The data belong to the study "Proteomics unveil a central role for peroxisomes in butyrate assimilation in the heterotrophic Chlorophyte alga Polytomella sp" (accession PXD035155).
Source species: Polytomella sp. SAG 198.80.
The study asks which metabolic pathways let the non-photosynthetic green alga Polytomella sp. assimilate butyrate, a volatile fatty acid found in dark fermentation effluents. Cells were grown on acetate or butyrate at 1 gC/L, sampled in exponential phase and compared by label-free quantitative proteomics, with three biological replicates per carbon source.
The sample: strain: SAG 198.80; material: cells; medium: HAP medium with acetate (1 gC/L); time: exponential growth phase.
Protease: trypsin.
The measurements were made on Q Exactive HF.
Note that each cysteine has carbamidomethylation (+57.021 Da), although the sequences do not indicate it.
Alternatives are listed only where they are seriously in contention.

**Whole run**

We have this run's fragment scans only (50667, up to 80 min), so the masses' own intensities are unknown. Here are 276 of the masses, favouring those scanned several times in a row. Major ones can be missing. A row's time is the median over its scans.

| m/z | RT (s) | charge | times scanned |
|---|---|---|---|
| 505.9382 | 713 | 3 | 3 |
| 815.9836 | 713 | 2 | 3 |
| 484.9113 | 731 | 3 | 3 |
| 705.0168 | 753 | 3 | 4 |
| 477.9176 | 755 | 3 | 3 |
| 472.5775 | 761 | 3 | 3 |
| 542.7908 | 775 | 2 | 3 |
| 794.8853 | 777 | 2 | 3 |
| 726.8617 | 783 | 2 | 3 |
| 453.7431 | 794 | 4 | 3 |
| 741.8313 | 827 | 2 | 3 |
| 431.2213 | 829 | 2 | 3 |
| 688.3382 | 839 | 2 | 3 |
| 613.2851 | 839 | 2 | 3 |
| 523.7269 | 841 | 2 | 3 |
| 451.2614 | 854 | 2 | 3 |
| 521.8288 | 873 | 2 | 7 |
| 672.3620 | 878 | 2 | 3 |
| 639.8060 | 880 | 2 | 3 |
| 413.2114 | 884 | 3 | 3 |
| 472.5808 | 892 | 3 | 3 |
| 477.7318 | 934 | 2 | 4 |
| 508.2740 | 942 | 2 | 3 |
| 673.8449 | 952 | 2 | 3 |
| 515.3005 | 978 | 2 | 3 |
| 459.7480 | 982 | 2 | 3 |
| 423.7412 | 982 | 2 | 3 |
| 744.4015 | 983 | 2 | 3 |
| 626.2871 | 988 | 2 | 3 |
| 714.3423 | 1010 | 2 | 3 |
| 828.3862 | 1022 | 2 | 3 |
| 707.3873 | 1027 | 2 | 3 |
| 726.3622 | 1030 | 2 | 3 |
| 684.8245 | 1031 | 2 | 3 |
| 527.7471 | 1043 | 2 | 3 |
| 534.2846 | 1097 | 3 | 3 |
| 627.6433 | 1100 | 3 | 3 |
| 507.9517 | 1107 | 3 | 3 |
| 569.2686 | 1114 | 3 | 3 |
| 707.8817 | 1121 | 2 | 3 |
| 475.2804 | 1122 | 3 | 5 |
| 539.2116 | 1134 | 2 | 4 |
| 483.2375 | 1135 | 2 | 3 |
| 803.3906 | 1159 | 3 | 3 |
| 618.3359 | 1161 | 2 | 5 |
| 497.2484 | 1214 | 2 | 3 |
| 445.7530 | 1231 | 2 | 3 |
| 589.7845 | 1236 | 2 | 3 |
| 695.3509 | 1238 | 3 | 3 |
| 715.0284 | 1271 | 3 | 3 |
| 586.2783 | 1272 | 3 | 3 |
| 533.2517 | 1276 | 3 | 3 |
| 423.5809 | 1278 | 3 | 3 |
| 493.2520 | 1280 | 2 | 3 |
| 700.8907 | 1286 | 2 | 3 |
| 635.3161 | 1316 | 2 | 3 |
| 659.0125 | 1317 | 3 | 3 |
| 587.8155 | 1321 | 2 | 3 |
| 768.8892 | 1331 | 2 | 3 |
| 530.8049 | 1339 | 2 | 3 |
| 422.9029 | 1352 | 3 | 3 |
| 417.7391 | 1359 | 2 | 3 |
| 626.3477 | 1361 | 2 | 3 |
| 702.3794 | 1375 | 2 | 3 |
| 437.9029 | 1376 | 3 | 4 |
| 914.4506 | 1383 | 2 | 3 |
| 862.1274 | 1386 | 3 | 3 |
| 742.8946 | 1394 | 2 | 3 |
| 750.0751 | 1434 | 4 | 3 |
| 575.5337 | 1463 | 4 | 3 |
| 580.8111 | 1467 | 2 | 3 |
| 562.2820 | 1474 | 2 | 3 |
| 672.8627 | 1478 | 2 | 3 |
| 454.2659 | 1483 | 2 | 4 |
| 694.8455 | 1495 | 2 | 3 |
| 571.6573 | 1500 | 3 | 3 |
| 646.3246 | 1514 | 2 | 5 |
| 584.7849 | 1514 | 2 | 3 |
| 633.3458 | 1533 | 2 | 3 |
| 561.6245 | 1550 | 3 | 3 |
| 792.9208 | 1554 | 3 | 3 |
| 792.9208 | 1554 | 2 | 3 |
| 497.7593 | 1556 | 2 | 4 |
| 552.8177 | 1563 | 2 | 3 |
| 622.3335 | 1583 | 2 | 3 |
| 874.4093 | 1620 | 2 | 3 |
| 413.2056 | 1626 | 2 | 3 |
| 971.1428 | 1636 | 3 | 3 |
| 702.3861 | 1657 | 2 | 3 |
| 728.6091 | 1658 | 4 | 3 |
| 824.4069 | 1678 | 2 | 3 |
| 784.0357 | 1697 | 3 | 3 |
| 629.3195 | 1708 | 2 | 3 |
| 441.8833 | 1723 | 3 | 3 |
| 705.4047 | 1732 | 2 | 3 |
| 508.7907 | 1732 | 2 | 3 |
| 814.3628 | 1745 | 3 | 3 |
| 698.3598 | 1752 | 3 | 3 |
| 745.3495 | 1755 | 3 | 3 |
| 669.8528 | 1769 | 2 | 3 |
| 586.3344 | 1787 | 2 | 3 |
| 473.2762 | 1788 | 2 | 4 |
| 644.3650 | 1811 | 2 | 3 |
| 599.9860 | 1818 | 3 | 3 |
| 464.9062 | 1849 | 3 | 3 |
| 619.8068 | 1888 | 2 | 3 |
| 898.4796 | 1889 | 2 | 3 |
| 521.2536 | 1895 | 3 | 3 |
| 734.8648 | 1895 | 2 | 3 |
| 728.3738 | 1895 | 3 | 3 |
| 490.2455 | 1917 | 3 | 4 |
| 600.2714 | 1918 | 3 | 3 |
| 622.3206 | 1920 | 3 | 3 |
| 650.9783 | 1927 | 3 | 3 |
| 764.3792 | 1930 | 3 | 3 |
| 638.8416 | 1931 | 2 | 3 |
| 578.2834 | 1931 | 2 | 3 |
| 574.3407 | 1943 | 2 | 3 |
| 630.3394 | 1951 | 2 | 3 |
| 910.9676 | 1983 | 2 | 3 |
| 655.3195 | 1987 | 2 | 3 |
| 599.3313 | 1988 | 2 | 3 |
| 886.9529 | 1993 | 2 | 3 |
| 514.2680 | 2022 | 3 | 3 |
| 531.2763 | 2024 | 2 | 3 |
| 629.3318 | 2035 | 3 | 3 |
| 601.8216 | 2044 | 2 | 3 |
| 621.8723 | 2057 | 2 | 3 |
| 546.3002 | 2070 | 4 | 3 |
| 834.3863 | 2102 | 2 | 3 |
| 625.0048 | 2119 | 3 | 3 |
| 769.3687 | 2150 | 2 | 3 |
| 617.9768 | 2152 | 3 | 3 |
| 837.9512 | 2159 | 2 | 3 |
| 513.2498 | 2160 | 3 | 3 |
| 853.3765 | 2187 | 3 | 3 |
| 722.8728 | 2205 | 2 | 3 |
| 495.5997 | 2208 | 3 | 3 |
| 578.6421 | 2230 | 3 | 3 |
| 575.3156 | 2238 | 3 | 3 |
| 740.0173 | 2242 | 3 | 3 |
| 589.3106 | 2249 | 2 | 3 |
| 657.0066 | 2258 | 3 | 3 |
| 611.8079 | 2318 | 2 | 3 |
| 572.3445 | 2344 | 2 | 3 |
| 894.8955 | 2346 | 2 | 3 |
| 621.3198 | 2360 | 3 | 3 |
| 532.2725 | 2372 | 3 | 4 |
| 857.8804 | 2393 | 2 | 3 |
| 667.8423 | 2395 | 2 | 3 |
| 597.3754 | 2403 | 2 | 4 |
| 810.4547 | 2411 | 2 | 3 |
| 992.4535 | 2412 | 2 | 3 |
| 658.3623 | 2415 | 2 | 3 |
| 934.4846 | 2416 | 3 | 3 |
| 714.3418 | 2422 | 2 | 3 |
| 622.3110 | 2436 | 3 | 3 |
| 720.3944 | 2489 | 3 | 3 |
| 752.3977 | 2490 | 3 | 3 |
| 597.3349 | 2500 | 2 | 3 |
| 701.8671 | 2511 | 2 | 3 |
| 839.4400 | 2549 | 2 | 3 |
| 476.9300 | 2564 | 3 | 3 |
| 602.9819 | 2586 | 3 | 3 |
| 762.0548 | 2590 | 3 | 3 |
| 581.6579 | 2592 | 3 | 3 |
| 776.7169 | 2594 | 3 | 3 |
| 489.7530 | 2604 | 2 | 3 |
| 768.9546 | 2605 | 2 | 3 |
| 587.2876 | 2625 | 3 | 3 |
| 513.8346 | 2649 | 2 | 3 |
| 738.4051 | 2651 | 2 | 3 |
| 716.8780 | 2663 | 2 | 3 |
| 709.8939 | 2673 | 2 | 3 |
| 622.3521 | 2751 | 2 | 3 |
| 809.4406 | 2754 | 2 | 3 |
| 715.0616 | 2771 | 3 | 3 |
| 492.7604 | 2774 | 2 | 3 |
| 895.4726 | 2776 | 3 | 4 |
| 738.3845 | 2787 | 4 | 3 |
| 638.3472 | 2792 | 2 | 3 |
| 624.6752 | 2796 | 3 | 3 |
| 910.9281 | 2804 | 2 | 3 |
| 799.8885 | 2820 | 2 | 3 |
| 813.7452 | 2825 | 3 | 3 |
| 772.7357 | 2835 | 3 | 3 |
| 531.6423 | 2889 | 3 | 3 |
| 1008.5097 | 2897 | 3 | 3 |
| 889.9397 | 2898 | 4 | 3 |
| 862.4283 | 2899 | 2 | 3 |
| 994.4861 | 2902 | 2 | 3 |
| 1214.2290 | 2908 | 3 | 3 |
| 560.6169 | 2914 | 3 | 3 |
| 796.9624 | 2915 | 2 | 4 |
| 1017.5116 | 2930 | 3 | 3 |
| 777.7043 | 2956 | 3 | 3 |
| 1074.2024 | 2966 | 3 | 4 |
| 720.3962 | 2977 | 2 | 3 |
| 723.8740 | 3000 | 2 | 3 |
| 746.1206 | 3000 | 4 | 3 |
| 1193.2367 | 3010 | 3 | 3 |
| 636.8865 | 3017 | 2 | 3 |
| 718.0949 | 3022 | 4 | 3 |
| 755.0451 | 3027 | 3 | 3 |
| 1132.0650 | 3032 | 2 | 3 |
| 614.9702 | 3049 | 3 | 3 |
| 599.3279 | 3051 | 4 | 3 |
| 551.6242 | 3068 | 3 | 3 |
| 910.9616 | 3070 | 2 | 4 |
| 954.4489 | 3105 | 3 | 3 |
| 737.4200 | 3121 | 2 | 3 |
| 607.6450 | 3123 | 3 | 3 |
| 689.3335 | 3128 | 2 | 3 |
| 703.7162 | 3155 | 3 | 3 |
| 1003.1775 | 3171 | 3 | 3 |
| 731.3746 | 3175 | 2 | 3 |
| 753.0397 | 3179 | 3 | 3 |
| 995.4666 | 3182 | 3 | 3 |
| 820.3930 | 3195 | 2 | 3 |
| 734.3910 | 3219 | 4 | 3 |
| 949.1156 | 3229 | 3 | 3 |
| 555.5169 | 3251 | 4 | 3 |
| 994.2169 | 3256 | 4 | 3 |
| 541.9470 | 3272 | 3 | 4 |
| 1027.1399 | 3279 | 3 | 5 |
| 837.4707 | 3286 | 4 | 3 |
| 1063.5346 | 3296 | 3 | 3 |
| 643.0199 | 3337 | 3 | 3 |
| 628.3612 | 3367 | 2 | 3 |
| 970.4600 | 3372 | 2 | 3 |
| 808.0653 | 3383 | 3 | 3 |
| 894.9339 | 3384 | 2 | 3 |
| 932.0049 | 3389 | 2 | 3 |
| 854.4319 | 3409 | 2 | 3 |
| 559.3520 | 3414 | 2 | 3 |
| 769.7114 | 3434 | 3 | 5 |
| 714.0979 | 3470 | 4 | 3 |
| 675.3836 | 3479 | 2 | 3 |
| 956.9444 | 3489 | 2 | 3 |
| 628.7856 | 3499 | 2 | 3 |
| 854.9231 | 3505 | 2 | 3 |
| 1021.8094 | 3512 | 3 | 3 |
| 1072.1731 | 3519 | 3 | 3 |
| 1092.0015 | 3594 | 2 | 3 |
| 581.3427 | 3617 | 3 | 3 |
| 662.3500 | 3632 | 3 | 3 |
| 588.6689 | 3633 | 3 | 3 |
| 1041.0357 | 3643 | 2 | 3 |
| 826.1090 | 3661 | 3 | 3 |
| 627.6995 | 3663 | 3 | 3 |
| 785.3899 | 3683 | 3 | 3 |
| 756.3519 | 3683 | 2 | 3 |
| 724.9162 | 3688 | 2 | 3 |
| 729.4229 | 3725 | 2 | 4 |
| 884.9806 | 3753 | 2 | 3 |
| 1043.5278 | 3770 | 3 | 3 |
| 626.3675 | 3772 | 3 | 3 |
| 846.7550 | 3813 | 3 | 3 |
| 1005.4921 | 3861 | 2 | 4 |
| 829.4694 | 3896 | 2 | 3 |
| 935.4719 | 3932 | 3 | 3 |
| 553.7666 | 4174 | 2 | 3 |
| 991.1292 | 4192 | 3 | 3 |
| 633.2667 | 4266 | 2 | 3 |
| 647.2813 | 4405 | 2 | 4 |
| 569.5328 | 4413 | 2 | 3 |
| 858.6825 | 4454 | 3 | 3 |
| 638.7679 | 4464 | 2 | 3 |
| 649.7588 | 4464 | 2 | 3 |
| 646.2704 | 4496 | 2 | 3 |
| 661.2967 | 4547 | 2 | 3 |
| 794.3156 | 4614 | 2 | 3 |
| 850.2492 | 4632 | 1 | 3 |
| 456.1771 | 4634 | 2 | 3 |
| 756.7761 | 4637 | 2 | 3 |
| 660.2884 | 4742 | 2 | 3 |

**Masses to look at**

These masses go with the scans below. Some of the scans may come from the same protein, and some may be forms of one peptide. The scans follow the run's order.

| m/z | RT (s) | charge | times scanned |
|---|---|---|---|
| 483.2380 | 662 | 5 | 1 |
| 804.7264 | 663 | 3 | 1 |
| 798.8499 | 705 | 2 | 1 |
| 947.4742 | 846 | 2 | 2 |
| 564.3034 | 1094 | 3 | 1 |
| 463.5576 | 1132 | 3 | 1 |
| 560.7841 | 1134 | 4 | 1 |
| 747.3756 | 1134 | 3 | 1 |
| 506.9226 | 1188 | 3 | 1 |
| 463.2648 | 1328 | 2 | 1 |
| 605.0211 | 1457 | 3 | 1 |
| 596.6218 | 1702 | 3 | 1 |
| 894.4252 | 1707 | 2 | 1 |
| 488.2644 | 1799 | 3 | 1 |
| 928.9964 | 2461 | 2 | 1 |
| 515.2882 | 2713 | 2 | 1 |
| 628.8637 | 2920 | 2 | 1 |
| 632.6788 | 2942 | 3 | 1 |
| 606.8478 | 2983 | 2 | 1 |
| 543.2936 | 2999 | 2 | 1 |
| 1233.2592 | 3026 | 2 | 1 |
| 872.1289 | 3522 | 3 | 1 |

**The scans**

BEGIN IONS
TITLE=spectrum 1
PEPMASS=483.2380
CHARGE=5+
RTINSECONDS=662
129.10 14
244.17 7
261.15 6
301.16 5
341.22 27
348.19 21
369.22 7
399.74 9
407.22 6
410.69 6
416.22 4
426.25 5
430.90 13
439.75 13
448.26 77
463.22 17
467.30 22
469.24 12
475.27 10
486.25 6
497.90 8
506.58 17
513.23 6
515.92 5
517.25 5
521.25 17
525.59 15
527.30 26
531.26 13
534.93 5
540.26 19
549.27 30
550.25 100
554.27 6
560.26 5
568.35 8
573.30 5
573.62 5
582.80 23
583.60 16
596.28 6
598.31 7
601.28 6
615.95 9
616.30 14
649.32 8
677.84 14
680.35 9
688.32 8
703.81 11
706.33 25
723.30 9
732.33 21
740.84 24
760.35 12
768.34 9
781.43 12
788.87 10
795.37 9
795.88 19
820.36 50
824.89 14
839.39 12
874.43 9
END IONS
Match: QNAVEKDEEHKDIAVGVSDSNK
Match probability: 90%
Labelled peaks: 550.25 = y5+; 341.22 = IAVG internal; 706.33 = y7+; 348.19 = y3+; 795.88 = b14-NH3++; 463.22 = y4+; 129.10 = y1-H2O+; 760.35 = b13-NH3++; 703.81 = b12-NH3++; 768.34 = b7-NH3+; 795.37 = b14-H2O++; 649.32 = y6+; 688.32 = y7-H2O+; 261.15 = y2+; 513.23 = b9-H2O++

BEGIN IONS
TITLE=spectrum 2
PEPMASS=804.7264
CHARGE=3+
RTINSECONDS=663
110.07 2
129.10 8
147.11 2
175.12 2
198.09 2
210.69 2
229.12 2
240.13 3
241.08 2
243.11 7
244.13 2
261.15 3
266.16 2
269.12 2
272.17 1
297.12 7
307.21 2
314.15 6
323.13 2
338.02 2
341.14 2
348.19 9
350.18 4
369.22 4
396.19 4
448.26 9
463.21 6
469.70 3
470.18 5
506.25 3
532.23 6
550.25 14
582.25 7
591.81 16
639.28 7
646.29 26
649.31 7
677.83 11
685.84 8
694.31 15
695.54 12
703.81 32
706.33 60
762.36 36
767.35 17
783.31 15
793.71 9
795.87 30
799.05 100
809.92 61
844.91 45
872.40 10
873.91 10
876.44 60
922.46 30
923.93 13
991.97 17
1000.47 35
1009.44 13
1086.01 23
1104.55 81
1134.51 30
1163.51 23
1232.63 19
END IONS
Same neutral mass as scan 1, at another charge and at about the same time. The peaks in common include scan 1's y2+, y3+, y4+, y5+, y6+ and y7+.
Match: QNAVEKDEEHKDIAVGVSDSNK
Match probability: 99%
Labelled peaks: 799.05 = parent-NH3+++; 1104.55 = y11+; 706.33 = y7+; 876.44 = y9+; 844.91 = b15-H2O++; 703.81 = b12-NH3++; 795.87 = b14-NH3++; 646.29 = b11-NH3++; 991.97 = y18-NH3++; 550.25 = y5+; 873.91 = b16-NH3++; 348.19 = y3+; 129.10 = y1-H2O+; 649.31 = y6+; 582.25 = b10-NH3++; 243.11 = b2+; 297.12 = b3-NH3+; 314.15 = b3+; 463.21 = y4+; 532.23 = y5-H2O+; 396.19 = b4-NH3+; 261.15 = y2+; 147.11 = y1+; 244.13 = y2-NH3+; 110.07 = immonium H; 266.16 = HK internal; 229.12 = VE internal

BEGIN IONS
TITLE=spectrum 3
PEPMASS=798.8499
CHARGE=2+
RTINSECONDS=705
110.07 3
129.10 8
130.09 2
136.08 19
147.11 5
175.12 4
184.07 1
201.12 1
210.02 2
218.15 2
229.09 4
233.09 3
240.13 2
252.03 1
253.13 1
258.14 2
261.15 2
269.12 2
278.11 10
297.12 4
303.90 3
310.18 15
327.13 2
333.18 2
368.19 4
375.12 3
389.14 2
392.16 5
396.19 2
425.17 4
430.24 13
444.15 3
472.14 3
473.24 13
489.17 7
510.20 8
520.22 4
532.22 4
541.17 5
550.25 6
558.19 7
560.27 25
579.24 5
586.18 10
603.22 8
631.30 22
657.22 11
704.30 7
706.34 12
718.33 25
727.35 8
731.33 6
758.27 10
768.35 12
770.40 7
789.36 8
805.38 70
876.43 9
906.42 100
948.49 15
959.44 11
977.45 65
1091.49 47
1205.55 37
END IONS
Match: GGYNNNATSSASYYK
Match probability: 99%
Labelled peaks: 906.42 = y8+; 805.38 = y7+; 977.45 = y9+; 1091.49 = y10+; 1205.55 = y11+; 718.33 = y6+; 560.27 = y4+; 631.30 = y5+; 136.08 = immonium Y; 310.18 = y2+; 473.24 = y3+; 959.44 = y9-H2O+; 278.11 = b3+; 603.22 = b6-NH3+; 129.10 = y1-H2O+; 489.17 = b5-NH3+; 147.11 = y1+; 392.16 = b4+; 229.09 = NN internal; 375.12 = b4-NH3+; 327.13 = YY internal; 130.09 = y1-NH3+

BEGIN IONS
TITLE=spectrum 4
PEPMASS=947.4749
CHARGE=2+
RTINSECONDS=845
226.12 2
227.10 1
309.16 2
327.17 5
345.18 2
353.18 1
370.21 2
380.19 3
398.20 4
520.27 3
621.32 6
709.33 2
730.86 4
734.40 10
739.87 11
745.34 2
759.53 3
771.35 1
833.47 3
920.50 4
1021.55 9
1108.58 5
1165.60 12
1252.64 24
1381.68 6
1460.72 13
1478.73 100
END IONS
Match: ATATAPESGSTSVLTSANTK
Match probability: 99%
Labelled peaks: 1478.73 = y15+; 1252.64 = y13+; 1460.72 = y15-H2O+; 1165.60 = y12+; 739.87 = y15++; 734.40 = y7+; 1021.55 = y10+; 621.32 = y6+; 1381.68 = y14+; 327.17 = b4-H2O+; 1108.58 = y11+; 398.20 = b5-H2O+; 920.50 = y9+; 730.86 = y15-H2O++; 520.27 = y5+; 833.47 = y8+; 226.12 = b3-H2O+; 345.18 = b4+; 227.10 = PE internal

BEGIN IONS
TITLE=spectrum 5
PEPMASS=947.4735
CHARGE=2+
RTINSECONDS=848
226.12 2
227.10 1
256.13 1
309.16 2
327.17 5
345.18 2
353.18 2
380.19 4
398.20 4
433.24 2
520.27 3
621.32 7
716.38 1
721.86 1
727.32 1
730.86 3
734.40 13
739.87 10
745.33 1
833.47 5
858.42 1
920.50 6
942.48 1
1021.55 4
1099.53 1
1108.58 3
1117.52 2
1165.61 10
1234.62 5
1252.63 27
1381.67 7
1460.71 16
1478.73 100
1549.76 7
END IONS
Same precursor as scan 4 and at about the same time. Shared peaks include scan 4's y9+, y10+, y11+, y12+, y13+, y14+, y15+ and y15++.
Match: ATATAPESGSTSVLTSANTK
Match probability: 99%
Labelled peaks: 1478.73 = y15+; 1252.63 = y13+; 1460.71 = y15-H2O+; 734.40 = y7+; 739.87 = y15++; 1165.61 = y12+; 1549.76 = y16+; 1381.67 = y14+; 621.32 = y6+; 920.50 = y9+; 327.17 = b4-H2O+; 833.47 = y8+; 1234.62 = y13-H2O+; 1021.55 = y10+; 398.20 = b5-H2O+; 520.27 = y5+; 730.86 = y15-H2O++; 1108.58 = y11+; 226.12 = b3-H2O+; 345.18 = b4+; 433.24 = y4+; 227.10 = PE internal

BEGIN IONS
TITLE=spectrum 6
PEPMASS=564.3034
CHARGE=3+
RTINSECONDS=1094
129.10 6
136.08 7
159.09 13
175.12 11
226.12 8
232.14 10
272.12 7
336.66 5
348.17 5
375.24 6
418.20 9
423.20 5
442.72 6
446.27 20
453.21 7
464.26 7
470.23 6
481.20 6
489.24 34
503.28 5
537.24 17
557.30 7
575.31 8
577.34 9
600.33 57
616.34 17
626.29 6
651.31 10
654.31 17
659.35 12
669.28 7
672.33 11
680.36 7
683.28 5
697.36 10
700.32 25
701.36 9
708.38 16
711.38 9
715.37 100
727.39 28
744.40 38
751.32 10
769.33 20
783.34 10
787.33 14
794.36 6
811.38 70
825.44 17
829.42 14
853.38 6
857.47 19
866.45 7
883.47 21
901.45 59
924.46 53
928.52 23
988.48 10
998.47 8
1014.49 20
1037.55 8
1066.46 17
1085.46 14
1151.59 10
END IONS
Match: IAAGVGANLIGQHAQDR
Match probability: 99%
Labelled peaks: 811.38 = y7+; 924.46 = y8+; 489.24 = y4+; 175.12 = y1+; 1151.59 = y10+; 418.20 = y3+; 1037.55 = y9+; 626.29 = y5+

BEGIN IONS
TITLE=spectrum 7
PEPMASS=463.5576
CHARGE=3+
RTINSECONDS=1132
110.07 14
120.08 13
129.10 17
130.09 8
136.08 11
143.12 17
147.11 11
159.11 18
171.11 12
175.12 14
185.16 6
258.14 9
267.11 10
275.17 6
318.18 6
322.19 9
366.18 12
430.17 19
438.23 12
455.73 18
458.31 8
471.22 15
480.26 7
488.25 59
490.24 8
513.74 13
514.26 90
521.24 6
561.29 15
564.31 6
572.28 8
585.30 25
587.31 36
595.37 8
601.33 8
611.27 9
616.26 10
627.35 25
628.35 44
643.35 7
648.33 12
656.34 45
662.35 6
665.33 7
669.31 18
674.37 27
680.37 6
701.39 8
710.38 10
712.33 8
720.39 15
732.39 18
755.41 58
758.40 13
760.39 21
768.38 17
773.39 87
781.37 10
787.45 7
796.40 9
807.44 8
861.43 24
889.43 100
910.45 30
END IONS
Match: SVYEHWVPSER
Match probability: 99%
Labelled peaks: 773.39 = y6+; 488.25 = y4+; 587.31 = y5+; 910.45 = y7+; 430.17 = YEH internal; 455.73 = y7++; 159.11 = a2+; 471.22 = y4-NH3+; 110.07 = immonium H; 175.12 = y1+; 136.08 = immonium Y

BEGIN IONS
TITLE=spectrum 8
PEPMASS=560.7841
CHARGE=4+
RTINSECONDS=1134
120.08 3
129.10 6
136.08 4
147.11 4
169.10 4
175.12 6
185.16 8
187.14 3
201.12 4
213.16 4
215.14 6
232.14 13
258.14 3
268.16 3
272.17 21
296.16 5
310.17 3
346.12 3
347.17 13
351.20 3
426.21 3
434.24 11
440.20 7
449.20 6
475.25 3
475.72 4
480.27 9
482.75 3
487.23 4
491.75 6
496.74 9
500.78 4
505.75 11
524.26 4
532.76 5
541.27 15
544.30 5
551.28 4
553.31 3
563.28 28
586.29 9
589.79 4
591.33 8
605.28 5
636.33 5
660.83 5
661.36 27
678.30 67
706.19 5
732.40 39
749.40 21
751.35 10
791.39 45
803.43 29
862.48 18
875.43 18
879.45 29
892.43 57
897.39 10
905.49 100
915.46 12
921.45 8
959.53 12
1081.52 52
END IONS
Match: HKEEGSAASLAPAVTLDESATR
Match probability: 90%
Labelled peaks: 678.30 = y6+; 892.43 = y8+; 1081.52 = b11+; 791.39 = y7+; 563.28 = y5+; 541.27 = b11++; 434.24 = y4+; 505.75 = b10++; 897.39 = b9+; 496.74 = b10-H2O++; 440.20 = b9-H2O++; 449.20 = b9++; 175.12 = y1+; 532.76 = b11-NH3++; 589.79 = b12++; 268.16 = PAV internal

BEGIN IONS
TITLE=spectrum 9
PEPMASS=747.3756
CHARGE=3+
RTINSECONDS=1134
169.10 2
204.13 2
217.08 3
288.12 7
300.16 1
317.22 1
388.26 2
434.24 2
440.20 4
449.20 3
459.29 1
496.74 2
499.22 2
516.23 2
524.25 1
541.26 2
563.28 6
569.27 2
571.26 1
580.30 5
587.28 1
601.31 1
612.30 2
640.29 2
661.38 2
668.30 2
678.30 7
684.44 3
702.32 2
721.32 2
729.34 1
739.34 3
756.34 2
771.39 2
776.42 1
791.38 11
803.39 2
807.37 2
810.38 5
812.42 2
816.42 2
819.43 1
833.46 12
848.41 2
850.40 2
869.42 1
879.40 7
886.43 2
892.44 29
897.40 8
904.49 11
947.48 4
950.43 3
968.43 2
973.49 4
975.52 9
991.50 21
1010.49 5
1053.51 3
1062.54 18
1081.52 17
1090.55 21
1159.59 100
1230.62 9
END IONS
Same neutral mass as scan 8, at another charge and at about the same time. The peaks in common include that scan's b9++, b11+, b11++, y4+, y5+, y6+, y7+ and y8+.
Match: HKEEGSAASLAPAVTLDESATR
Match probability: 99%
Labelled peaks: 1159.59 = y11+; 892.44 = y8+; 991.50 = y9+; 1062.54 = y10+; 1081.52 = b11+; 791.38 = y7+; 1230.62 = y12+; 897.40 = b9+; 678.30 = y6+; 288.12 = ESA internal; 879.40 = b9-H2O+; 563.28 = y5+; 580.30 = y11++; 810.38 = b8+; 1010.49 = b10+; 973.49 = y9-H2O+; 440.20 = b9-H2O++; 217.08 = ES internal; 739.34 = b7+; 449.20 = b9++; 434.24 = y4+; 668.30 = b6+; 169.10 = AP internal; 496.74 = b10-H2O++; 721.32 = b7-H2O+; 541.26 = b11++; 524.25 = b4+

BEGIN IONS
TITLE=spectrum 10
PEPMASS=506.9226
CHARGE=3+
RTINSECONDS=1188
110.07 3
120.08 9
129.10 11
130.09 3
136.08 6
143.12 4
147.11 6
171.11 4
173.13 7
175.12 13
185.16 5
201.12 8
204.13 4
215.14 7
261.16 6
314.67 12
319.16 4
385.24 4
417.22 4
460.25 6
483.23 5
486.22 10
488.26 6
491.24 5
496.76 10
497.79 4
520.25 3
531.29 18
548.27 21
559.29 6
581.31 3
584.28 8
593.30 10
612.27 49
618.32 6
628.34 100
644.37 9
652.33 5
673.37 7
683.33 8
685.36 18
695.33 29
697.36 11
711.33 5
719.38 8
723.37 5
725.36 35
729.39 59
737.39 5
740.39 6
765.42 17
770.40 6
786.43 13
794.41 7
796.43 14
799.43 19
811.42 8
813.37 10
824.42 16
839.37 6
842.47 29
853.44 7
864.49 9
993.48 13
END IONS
Match: DRPNELVFGTADGK
Match probability: 99%
Labelled peaks: 612.27 = b5+; 725.36 = b6+; 695.33 = y7+; 548.27 = y6+; 824.42 = b7+; 796.43 = a7+; 129.10 = y1-H2O+; 697.36 = a6+; 120.08 = immonium F; 584.28 = a5+; 794.41 = y8+; 147.11 = y1+; 491.24 = y5+; 483.23 = b4+; 319.16 = y3+; 204.13 = y2+; 130.09 = y1-NH3+

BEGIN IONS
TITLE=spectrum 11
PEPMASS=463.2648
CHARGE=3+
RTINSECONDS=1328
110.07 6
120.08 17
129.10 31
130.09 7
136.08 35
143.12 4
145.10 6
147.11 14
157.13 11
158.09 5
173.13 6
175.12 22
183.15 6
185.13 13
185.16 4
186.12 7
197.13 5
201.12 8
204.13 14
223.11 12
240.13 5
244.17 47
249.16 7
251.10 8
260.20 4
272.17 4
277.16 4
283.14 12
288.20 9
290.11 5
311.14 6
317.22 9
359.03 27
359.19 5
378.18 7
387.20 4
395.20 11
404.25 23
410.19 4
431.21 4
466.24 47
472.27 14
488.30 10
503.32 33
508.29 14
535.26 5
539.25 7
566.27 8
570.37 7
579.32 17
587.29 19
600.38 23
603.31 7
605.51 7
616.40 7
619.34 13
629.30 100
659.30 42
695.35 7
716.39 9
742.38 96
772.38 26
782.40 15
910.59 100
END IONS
Match: KAQTDDLIVSIGK
Match probability: 99%
Labelled peaks: 659.30 = b6+; 503.32 = y5+; 129.10 = y1-H2O+; 772.38 = b7+; 404.25 = y4+; 204.13 = y2+; 147.11 = y1+; 317.22 = y3+; 378.18 = b7-NH3++; 130.09 = y1-NH3+; 186.12 = y2-H2O+; 616.40 = y6+

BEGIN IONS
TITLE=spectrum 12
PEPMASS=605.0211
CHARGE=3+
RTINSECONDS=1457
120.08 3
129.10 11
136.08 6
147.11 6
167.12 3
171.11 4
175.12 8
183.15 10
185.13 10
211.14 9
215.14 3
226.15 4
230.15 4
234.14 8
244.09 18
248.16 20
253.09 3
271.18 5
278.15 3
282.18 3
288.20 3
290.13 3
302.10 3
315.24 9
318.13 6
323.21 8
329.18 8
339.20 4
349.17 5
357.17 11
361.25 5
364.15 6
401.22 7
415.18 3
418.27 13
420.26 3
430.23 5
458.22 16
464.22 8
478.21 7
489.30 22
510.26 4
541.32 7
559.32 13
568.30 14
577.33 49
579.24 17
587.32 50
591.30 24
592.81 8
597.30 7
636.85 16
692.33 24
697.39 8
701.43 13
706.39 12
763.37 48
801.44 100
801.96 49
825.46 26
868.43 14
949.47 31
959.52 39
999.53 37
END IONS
Match: LPPPKPLAPTPIIEDSK
Match probability: 99%
Labelled peaks: 801.44 = y7+; 801.96 = y15++; 577.33 = PLAPTP internal; 999.53 = y9+; 825.46 = b16-NH3++; 591.30 = y5+; 568.30 = PIIED internal; 129.10 = y1-H2O+; 183.15 = a2+; 211.14 = b2+; 234.14 = y2+; 323.21 = PPK internal; 401.22 = y7++; 478.21 = y4+; 147.11 = y1+; 349.17 = y3+; 420.26 = PPPK internal; 282.18 = PLA internal

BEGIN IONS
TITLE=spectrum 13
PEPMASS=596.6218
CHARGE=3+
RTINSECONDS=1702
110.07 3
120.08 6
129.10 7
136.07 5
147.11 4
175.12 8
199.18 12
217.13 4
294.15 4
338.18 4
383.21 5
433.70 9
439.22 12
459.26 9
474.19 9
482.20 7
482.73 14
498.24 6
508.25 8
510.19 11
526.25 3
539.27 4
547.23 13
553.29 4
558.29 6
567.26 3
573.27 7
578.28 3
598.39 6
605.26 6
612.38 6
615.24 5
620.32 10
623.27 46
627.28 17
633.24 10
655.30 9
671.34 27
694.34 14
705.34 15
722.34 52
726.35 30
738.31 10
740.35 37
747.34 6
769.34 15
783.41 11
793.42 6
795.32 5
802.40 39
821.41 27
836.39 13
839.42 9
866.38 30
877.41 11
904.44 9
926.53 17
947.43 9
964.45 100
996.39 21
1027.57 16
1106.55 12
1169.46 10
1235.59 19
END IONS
Match: DAEGHLVVTPFNDVM(ox)K
Match probability: 99%
Labelled peaks: 722.34 = b7+; 623.27 = b6+; 802.40 = y7-CH4SO+; 821.41 = b8+; 769.34 = y6+; 510.19 = b5+; 474.19 = PFND internal; 433.70 = y7++; 904.44 = b9-H2O+; 129.10 = y1-H2O+; 482.20 = a5+; 573.27 = PFNDV internal; 793.42 = a8+; 120.08 = immonium F; 558.29 = y5-CH4SO+; 147.11 = y1+; 294.15 = y2+; 110.07 = immonium H

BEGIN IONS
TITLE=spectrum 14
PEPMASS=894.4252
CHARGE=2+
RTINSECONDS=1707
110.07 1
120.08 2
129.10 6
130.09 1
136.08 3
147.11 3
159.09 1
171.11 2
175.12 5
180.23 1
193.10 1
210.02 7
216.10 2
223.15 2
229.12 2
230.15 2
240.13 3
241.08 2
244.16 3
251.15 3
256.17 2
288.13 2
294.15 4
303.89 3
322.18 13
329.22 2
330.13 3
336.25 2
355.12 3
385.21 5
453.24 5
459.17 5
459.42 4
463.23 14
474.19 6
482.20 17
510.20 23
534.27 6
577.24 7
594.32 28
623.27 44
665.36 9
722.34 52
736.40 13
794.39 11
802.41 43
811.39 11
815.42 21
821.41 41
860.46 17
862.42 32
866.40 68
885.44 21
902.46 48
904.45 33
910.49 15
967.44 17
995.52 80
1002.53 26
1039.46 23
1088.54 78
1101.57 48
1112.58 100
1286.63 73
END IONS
Same neutral mass as scan 13, in a different charge state and at about the same time. The peaks in common include that scan's b5+, b6+, b7+, b8+, y1+ and y2+.
Match: DAEGHLVVTPFNDVM(ox)K
Match probability: 90%
Labelled peaks: 866.40 = y7+; 722.34 = b7+; 623.27 = b6+; 802.41 = y7-CH4SO+; 821.41 = b8+; 904.45 = b9-H2O+; 510.20 = b5+; 885.44 = parent-H2O++; 967.44 = y8+; 474.19 = PFND internal; 129.10 = y1-H2O+; 294.15 = y2+; 355.12 = b4-H2O+; 147.11 = y1+; 120.08 = immonium F; 230.15 = y2-CH4SO+; 110.07 = immonium H; 130.09 = y1-NH3+

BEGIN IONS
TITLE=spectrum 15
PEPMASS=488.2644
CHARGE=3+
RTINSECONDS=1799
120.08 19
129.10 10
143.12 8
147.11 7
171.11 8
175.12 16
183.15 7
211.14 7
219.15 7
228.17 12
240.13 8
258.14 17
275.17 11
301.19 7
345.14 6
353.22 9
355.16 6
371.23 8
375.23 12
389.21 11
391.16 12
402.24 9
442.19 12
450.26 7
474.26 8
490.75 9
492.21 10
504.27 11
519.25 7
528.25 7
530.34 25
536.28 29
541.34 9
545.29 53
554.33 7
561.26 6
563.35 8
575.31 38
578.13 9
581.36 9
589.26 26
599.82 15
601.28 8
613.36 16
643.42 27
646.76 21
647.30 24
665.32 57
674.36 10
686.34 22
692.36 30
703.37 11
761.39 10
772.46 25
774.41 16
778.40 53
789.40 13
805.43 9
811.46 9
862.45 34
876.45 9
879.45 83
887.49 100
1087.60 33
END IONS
Match: VFESIDEIKNLR
Match probability: 99%
Labelled peaks: 887.49 = y7+; 1087.60 = y9+; 643.42 = y5+; 772.46 = y6+; 530.34 = y4+; 120.08 = immonium F; 175.12 = y1+; 599.82 = y10-H2O++; 402.24 = y3+; 353.22 = EIK-H2O internal; 371.23 = EIK internal; 219.15 = a2+

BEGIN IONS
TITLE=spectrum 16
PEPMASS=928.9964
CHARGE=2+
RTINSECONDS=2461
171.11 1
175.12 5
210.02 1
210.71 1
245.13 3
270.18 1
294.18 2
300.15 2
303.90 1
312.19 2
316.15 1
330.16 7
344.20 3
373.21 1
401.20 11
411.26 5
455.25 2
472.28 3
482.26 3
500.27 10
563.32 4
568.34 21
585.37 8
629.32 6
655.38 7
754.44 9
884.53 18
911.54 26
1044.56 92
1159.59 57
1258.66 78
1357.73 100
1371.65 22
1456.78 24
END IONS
Match: TDLAVVVDGPVVESTISR
Match probability: 90%
Labelled peaks: 1357.73 = y13+; 1044.56 = y10+; 1258.66 = y12+; 1159.59 = y11+; 1456.78 = y14+; 401.20 = b4+; 500.27 = b5+; 330.16 = b3+; 175.12 = y1+; 563.32 = y5+; 482.26 = b5-H2O+; 300.15 = DLA internal; 373.21 = a4+; 270.18 = AVV internal; 171.11 = AV internal; 316.15 = VES internal

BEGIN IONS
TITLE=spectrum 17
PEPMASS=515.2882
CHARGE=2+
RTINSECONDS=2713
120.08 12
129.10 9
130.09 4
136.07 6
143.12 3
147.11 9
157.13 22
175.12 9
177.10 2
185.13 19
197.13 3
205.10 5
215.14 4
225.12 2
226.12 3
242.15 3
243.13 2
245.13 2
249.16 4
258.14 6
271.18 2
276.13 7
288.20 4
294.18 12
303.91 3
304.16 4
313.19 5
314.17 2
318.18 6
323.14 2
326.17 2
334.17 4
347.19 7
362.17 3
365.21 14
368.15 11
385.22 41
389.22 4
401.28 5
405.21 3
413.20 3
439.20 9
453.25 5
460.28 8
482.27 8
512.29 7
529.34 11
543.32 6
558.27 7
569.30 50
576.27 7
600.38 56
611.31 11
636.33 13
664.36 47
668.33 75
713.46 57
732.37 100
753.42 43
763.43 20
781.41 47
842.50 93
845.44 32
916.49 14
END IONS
Match: LAIYGFAFK
Match probability: 99%
Labelled peaks: 732.37 = y6+; 569.30 = y5+; 845.44 = y7+; 157.13 = a2+; 185.13 = b2+; 916.49 = y8+; 365.21 = y3+; 294.18 = y2+; 120.08 = immonium F; 439.20 = YGFA internal; 147.11 = y1+; 129.10 = y1-H2O+; 276.13 = GFA internal; 512.29 = y4+; 136.07 = immonium Y; 334.17 = IYG internal; 130.09 = y1-NH3+; 405.21 = AIYG internal

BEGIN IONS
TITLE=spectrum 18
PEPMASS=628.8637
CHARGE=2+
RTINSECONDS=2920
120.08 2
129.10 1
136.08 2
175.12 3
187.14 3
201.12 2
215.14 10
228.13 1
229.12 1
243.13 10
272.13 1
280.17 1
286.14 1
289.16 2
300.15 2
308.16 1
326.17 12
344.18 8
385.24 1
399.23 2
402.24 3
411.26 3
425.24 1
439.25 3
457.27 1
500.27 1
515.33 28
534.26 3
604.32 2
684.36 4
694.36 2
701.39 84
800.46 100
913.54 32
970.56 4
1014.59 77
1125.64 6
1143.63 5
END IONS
Match: TLELVP(ox)RAVDK
Match probability: 35%
Labelled peaks: 800.46 = y7+; 701.39 = y6+; 913.54 = y8+; 326.17 = b3-H2O+; 215.14 = b2+; 243.13 = LE internal; 344.18 = b3+; 684.36 = y6-NH3+; 187.14 = a2+; 439.25 = b4-H2O+; 457.27 = b4+; 129.10 = y1-H2O+; 286.14 = AVD internal

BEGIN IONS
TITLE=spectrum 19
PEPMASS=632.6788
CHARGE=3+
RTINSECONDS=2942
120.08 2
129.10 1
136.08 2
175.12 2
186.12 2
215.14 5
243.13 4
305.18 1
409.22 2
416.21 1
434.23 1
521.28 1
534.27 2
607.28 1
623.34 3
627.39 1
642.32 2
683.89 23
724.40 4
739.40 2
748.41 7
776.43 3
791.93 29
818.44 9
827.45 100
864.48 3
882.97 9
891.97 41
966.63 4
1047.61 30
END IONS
Match: LEASEYRPLLTTLFSR
Match probability: 99%
Labelled peaks: 827.45 = y14++; 891.97 = y15++; 1047.61 = y9+; 791.93 = y13++; 683.89 = y11++; 882.97 = y15-H2O++; 818.44 = y14-H2O++; 748.41 = y12++; 215.14 = a2+; 243.13 = b2+; 724.40 = y6+; 623.34 = y5+; 739.40 = y12-H2O++; 136.08 = immonium Y; 120.08 = immonium F; 175.12 = y1+; 409.22 = y3+; 521.28 = b9-H2O++

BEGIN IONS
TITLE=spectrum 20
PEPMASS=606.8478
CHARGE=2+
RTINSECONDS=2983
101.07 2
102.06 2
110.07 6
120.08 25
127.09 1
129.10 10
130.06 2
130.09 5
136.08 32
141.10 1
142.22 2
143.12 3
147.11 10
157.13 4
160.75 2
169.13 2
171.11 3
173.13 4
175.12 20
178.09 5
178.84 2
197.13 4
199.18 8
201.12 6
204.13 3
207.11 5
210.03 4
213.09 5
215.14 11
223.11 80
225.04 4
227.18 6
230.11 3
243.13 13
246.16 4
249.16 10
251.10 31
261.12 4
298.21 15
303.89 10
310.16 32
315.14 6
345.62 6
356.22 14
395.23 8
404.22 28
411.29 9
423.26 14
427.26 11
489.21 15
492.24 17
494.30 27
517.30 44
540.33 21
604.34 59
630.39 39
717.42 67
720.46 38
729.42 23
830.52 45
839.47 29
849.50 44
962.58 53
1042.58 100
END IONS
Match: SYLELIALYK
Match probability: 99%
Labelled peaks: 223.11 = a2+; 962.58 = y8+; 849.50 = y7+; 720.46 = y6+; 136.08 = immonium Y; 251.10 = b2+; 494.30 = y4+; 298.21 = LIA internal; 356.22 = LEL internal; 423.26 = y3+; 427.26 = ELIA internal; 147.11 = y1+; 129.10 = y1-H2O+; 130.09 = y1-NH3+; 102.06 = immonium E

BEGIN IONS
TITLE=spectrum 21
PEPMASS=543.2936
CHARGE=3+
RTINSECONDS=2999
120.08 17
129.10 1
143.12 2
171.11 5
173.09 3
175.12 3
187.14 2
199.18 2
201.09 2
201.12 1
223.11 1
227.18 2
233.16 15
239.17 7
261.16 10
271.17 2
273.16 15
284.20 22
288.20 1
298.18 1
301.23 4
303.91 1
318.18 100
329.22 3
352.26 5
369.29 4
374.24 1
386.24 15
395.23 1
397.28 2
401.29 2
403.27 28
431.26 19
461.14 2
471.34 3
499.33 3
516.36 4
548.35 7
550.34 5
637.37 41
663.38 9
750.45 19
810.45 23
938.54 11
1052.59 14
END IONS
Match: AELNFNKFDFLLR as its M+1 isotope
Match probability: 98%
Labelled peaks: 810.45 = y6+; 120.08 = immonium F; 1052.59 = y8+; 938.54 = y7+; 663.38 = y5+; 548.35 = y4+; 175.12 = y1+; 173.09 = a2+; 201.09 = b2+; 271.17 = y2-NH3+; 401.29 = y3+; 288.20 = y2+; 374.24 = FLL internal

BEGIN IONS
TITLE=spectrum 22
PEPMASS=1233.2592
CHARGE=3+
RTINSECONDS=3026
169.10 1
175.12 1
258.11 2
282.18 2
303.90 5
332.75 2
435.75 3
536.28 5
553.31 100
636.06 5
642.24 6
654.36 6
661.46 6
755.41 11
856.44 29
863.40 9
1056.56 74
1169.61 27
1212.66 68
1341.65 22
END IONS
Match: VVFSYDEFEQETPAIVEGGEQEGVSITTTPPSPR as its M+2 isotope
Match probability: 55%
Labelled peaks: 553.31 = y5+; 1056.56 = y10+; 1212.66 = y12+; 856.44 = y8+; 755.41 = y7+; 654.36 = y6+; 536.28 = y5-NH3+; 282.18 = PAI internal; 258.11 = EQ internal; 169.10 = PA internal; 175.12 = y1+

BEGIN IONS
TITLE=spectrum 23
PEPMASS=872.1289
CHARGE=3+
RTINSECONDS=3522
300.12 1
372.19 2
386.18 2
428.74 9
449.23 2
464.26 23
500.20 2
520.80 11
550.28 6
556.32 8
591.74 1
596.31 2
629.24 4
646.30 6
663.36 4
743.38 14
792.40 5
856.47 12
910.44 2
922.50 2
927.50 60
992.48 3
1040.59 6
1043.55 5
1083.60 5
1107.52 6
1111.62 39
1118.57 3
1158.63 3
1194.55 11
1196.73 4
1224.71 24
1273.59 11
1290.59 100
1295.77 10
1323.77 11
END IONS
Match: RNDPLFLAIALVPSDAEEITSNTK
Match probability: 99%
Labelled peaks: 927.50 = b8+; 1111.62 = b10+; 1224.71 = b11+; 464.26 = b8++; 743.38 = b6+; 856.47 = b7+; 520.80 = b9++; 1273.59 = y12-H2O+; 1323.77 = b12+; 1194.55 = y11+; 428.74 = b7++; 556.32 = b10++; 1107.52 = y10+; 646.30 = y12++; 1040.59 = b9+; 550.28 = y5+; 792.40 = y7+; 629.24 = PSDAEE internal; 663.36 = y6+; 1118.57 = b21-NH3++; 992.48 = y9+; 449.23 = y4+; 386.18 = b3+; 500.20 = PSDAE internal; 372.19 = b6++; 596.31 = b5+; 300.12 = PSD internal

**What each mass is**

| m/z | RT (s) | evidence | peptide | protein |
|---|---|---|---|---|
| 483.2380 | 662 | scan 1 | QNAVEKDEEHKDIAVGVSDSNK | C2H2-type domain-containing protein (A0A6U0V2M0) |
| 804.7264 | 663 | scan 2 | QNAVEKDEEHKDIAVGVSDSNK | C2H2-type domain-containing protein (A0A6U0V2M0) |
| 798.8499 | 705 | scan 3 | GGYNNNATSSASYYK | C2H2-type domain-containing protein (A0A6U0V2M0) |
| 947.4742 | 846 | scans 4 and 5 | ATATAPESGSTSVLTSANTK | C2H2-type domain-containing protein (A0A6U0V2M0) |
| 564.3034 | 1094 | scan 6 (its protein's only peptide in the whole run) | IAAGVGANLIGQHAQDR | Splicing factor 3B subunit 4 (A0A7S0URL7) (rests on one peptide) |
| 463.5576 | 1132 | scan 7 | SVYEHWVPSER | UDP-glucose 6-dehydrogenase (A0A7S0UYA1) |
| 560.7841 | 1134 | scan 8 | HKEEGSAASLAPAVTLDESATR | C2H2-type domain-containing protein (A0A6U0V2M0) |
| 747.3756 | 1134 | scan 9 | HKEEGSAASLAPAVTLDESATR | C2H2-type domain-containing protein (A0A6U0V2M0) |
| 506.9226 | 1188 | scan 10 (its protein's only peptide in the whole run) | DRPNELVFGTADGK | Intraflagellar transport protein (A0A7S0YIK8) (rests on one peptide) |
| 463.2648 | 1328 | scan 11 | KAQTDDLIVSIGK | Uncharacterized protein (A0A7S0YRN1) |
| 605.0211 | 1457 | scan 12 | LPPPKPLAPTPIIEDSK | Uncharacterized protein (A0A7S0YP76) |
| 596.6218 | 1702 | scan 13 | DAEGHLVVTPFNDVM(ox)K | C2H2-type domain-containing protein (A0A6U0V2M0) |
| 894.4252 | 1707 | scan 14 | DAEGHLVVTPFNDVM(ox)K | C2H2-type domain-containing protein (A0A6U0V2M0) |
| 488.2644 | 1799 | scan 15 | VFESIDEIKNLR | Uncharacterized protein (A0A7S0YP76) |
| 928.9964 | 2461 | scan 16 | TDLAVVVDGPVVESTISR | C2H2-type domain-containing protein (A0A6U0V2M0) |
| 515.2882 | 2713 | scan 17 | LAIYGFAFK | UDP-glucose 6-dehydrogenase (A0A7S0UYA1) |
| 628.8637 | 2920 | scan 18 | TLELVP(ox)RAVDK (only a guess) | Uncharacterized protein (A0A7S0YRN1), if the peptide is right |
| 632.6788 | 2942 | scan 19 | LEASEYRPLLTTLFSR | Uncharacterized protein (A0A7S0YRN1) |
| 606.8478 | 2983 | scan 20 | SYLELIALYK | Uncharacterized protein (A0A7S0YRN1) |
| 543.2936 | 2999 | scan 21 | AELNFNKFDFLLR as its M+1 isotope | Uncharacterized protein (A0A7S0YRN1) |
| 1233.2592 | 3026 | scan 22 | VVFSYDEFEQETPAIVEGGEQEGVSITTTPPSPR as its M+2 isotope (uncertain) | C2H2-type domain-containing protein (A0A6U0V2M0), if the peptide is right |
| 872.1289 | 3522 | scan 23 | RNDPLFLAIALVPSDAEEITSNTK | C2H2-type domain-containing protein (A0A6U0V2M0) |

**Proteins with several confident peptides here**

- Scans 1, 2, 3, 4, 5, 8, 9, 13, 14, 16 and 23: 7 peptides of C2H2-type domain-containing protein (PPAR00522_LOCUS6609, A0A6U0V2M0, Polytomella parva). These scans cover residues 257-271, 366-383, 486-507, 608-627, 734-755, 767-790 and 832-847 of its 899 residues. Scan 22 may belong here too.
- Scans 7 and 17: 2 peptides of UDP-glucose 6-dehydrogenase (PPAR00522_LOCUS5750, A0A7S0UYA1, Polytomella parva). These scans cover residues 196-206 and 330-338 of its 479 residues.
- Scans 11, 19, 20 and 21: 4 peptides of Uncharacterized protein (PPAR00522_LOCUS20518, A0A7S0YRN1, Polytomella parva). These scans cover residues 392-407, 1134-1143, 1192-1204 and 1876-1888 of its 2604 residues. Scan 18 may belong here too.
- Scans 12 and 15: 2 peptides of Uncharacterized protein (PPAR00522_LOCUS20353, A0A7S0YP76, Polytomella parva). These scans cover residues 107-123 and 161-172 of its 217 residues.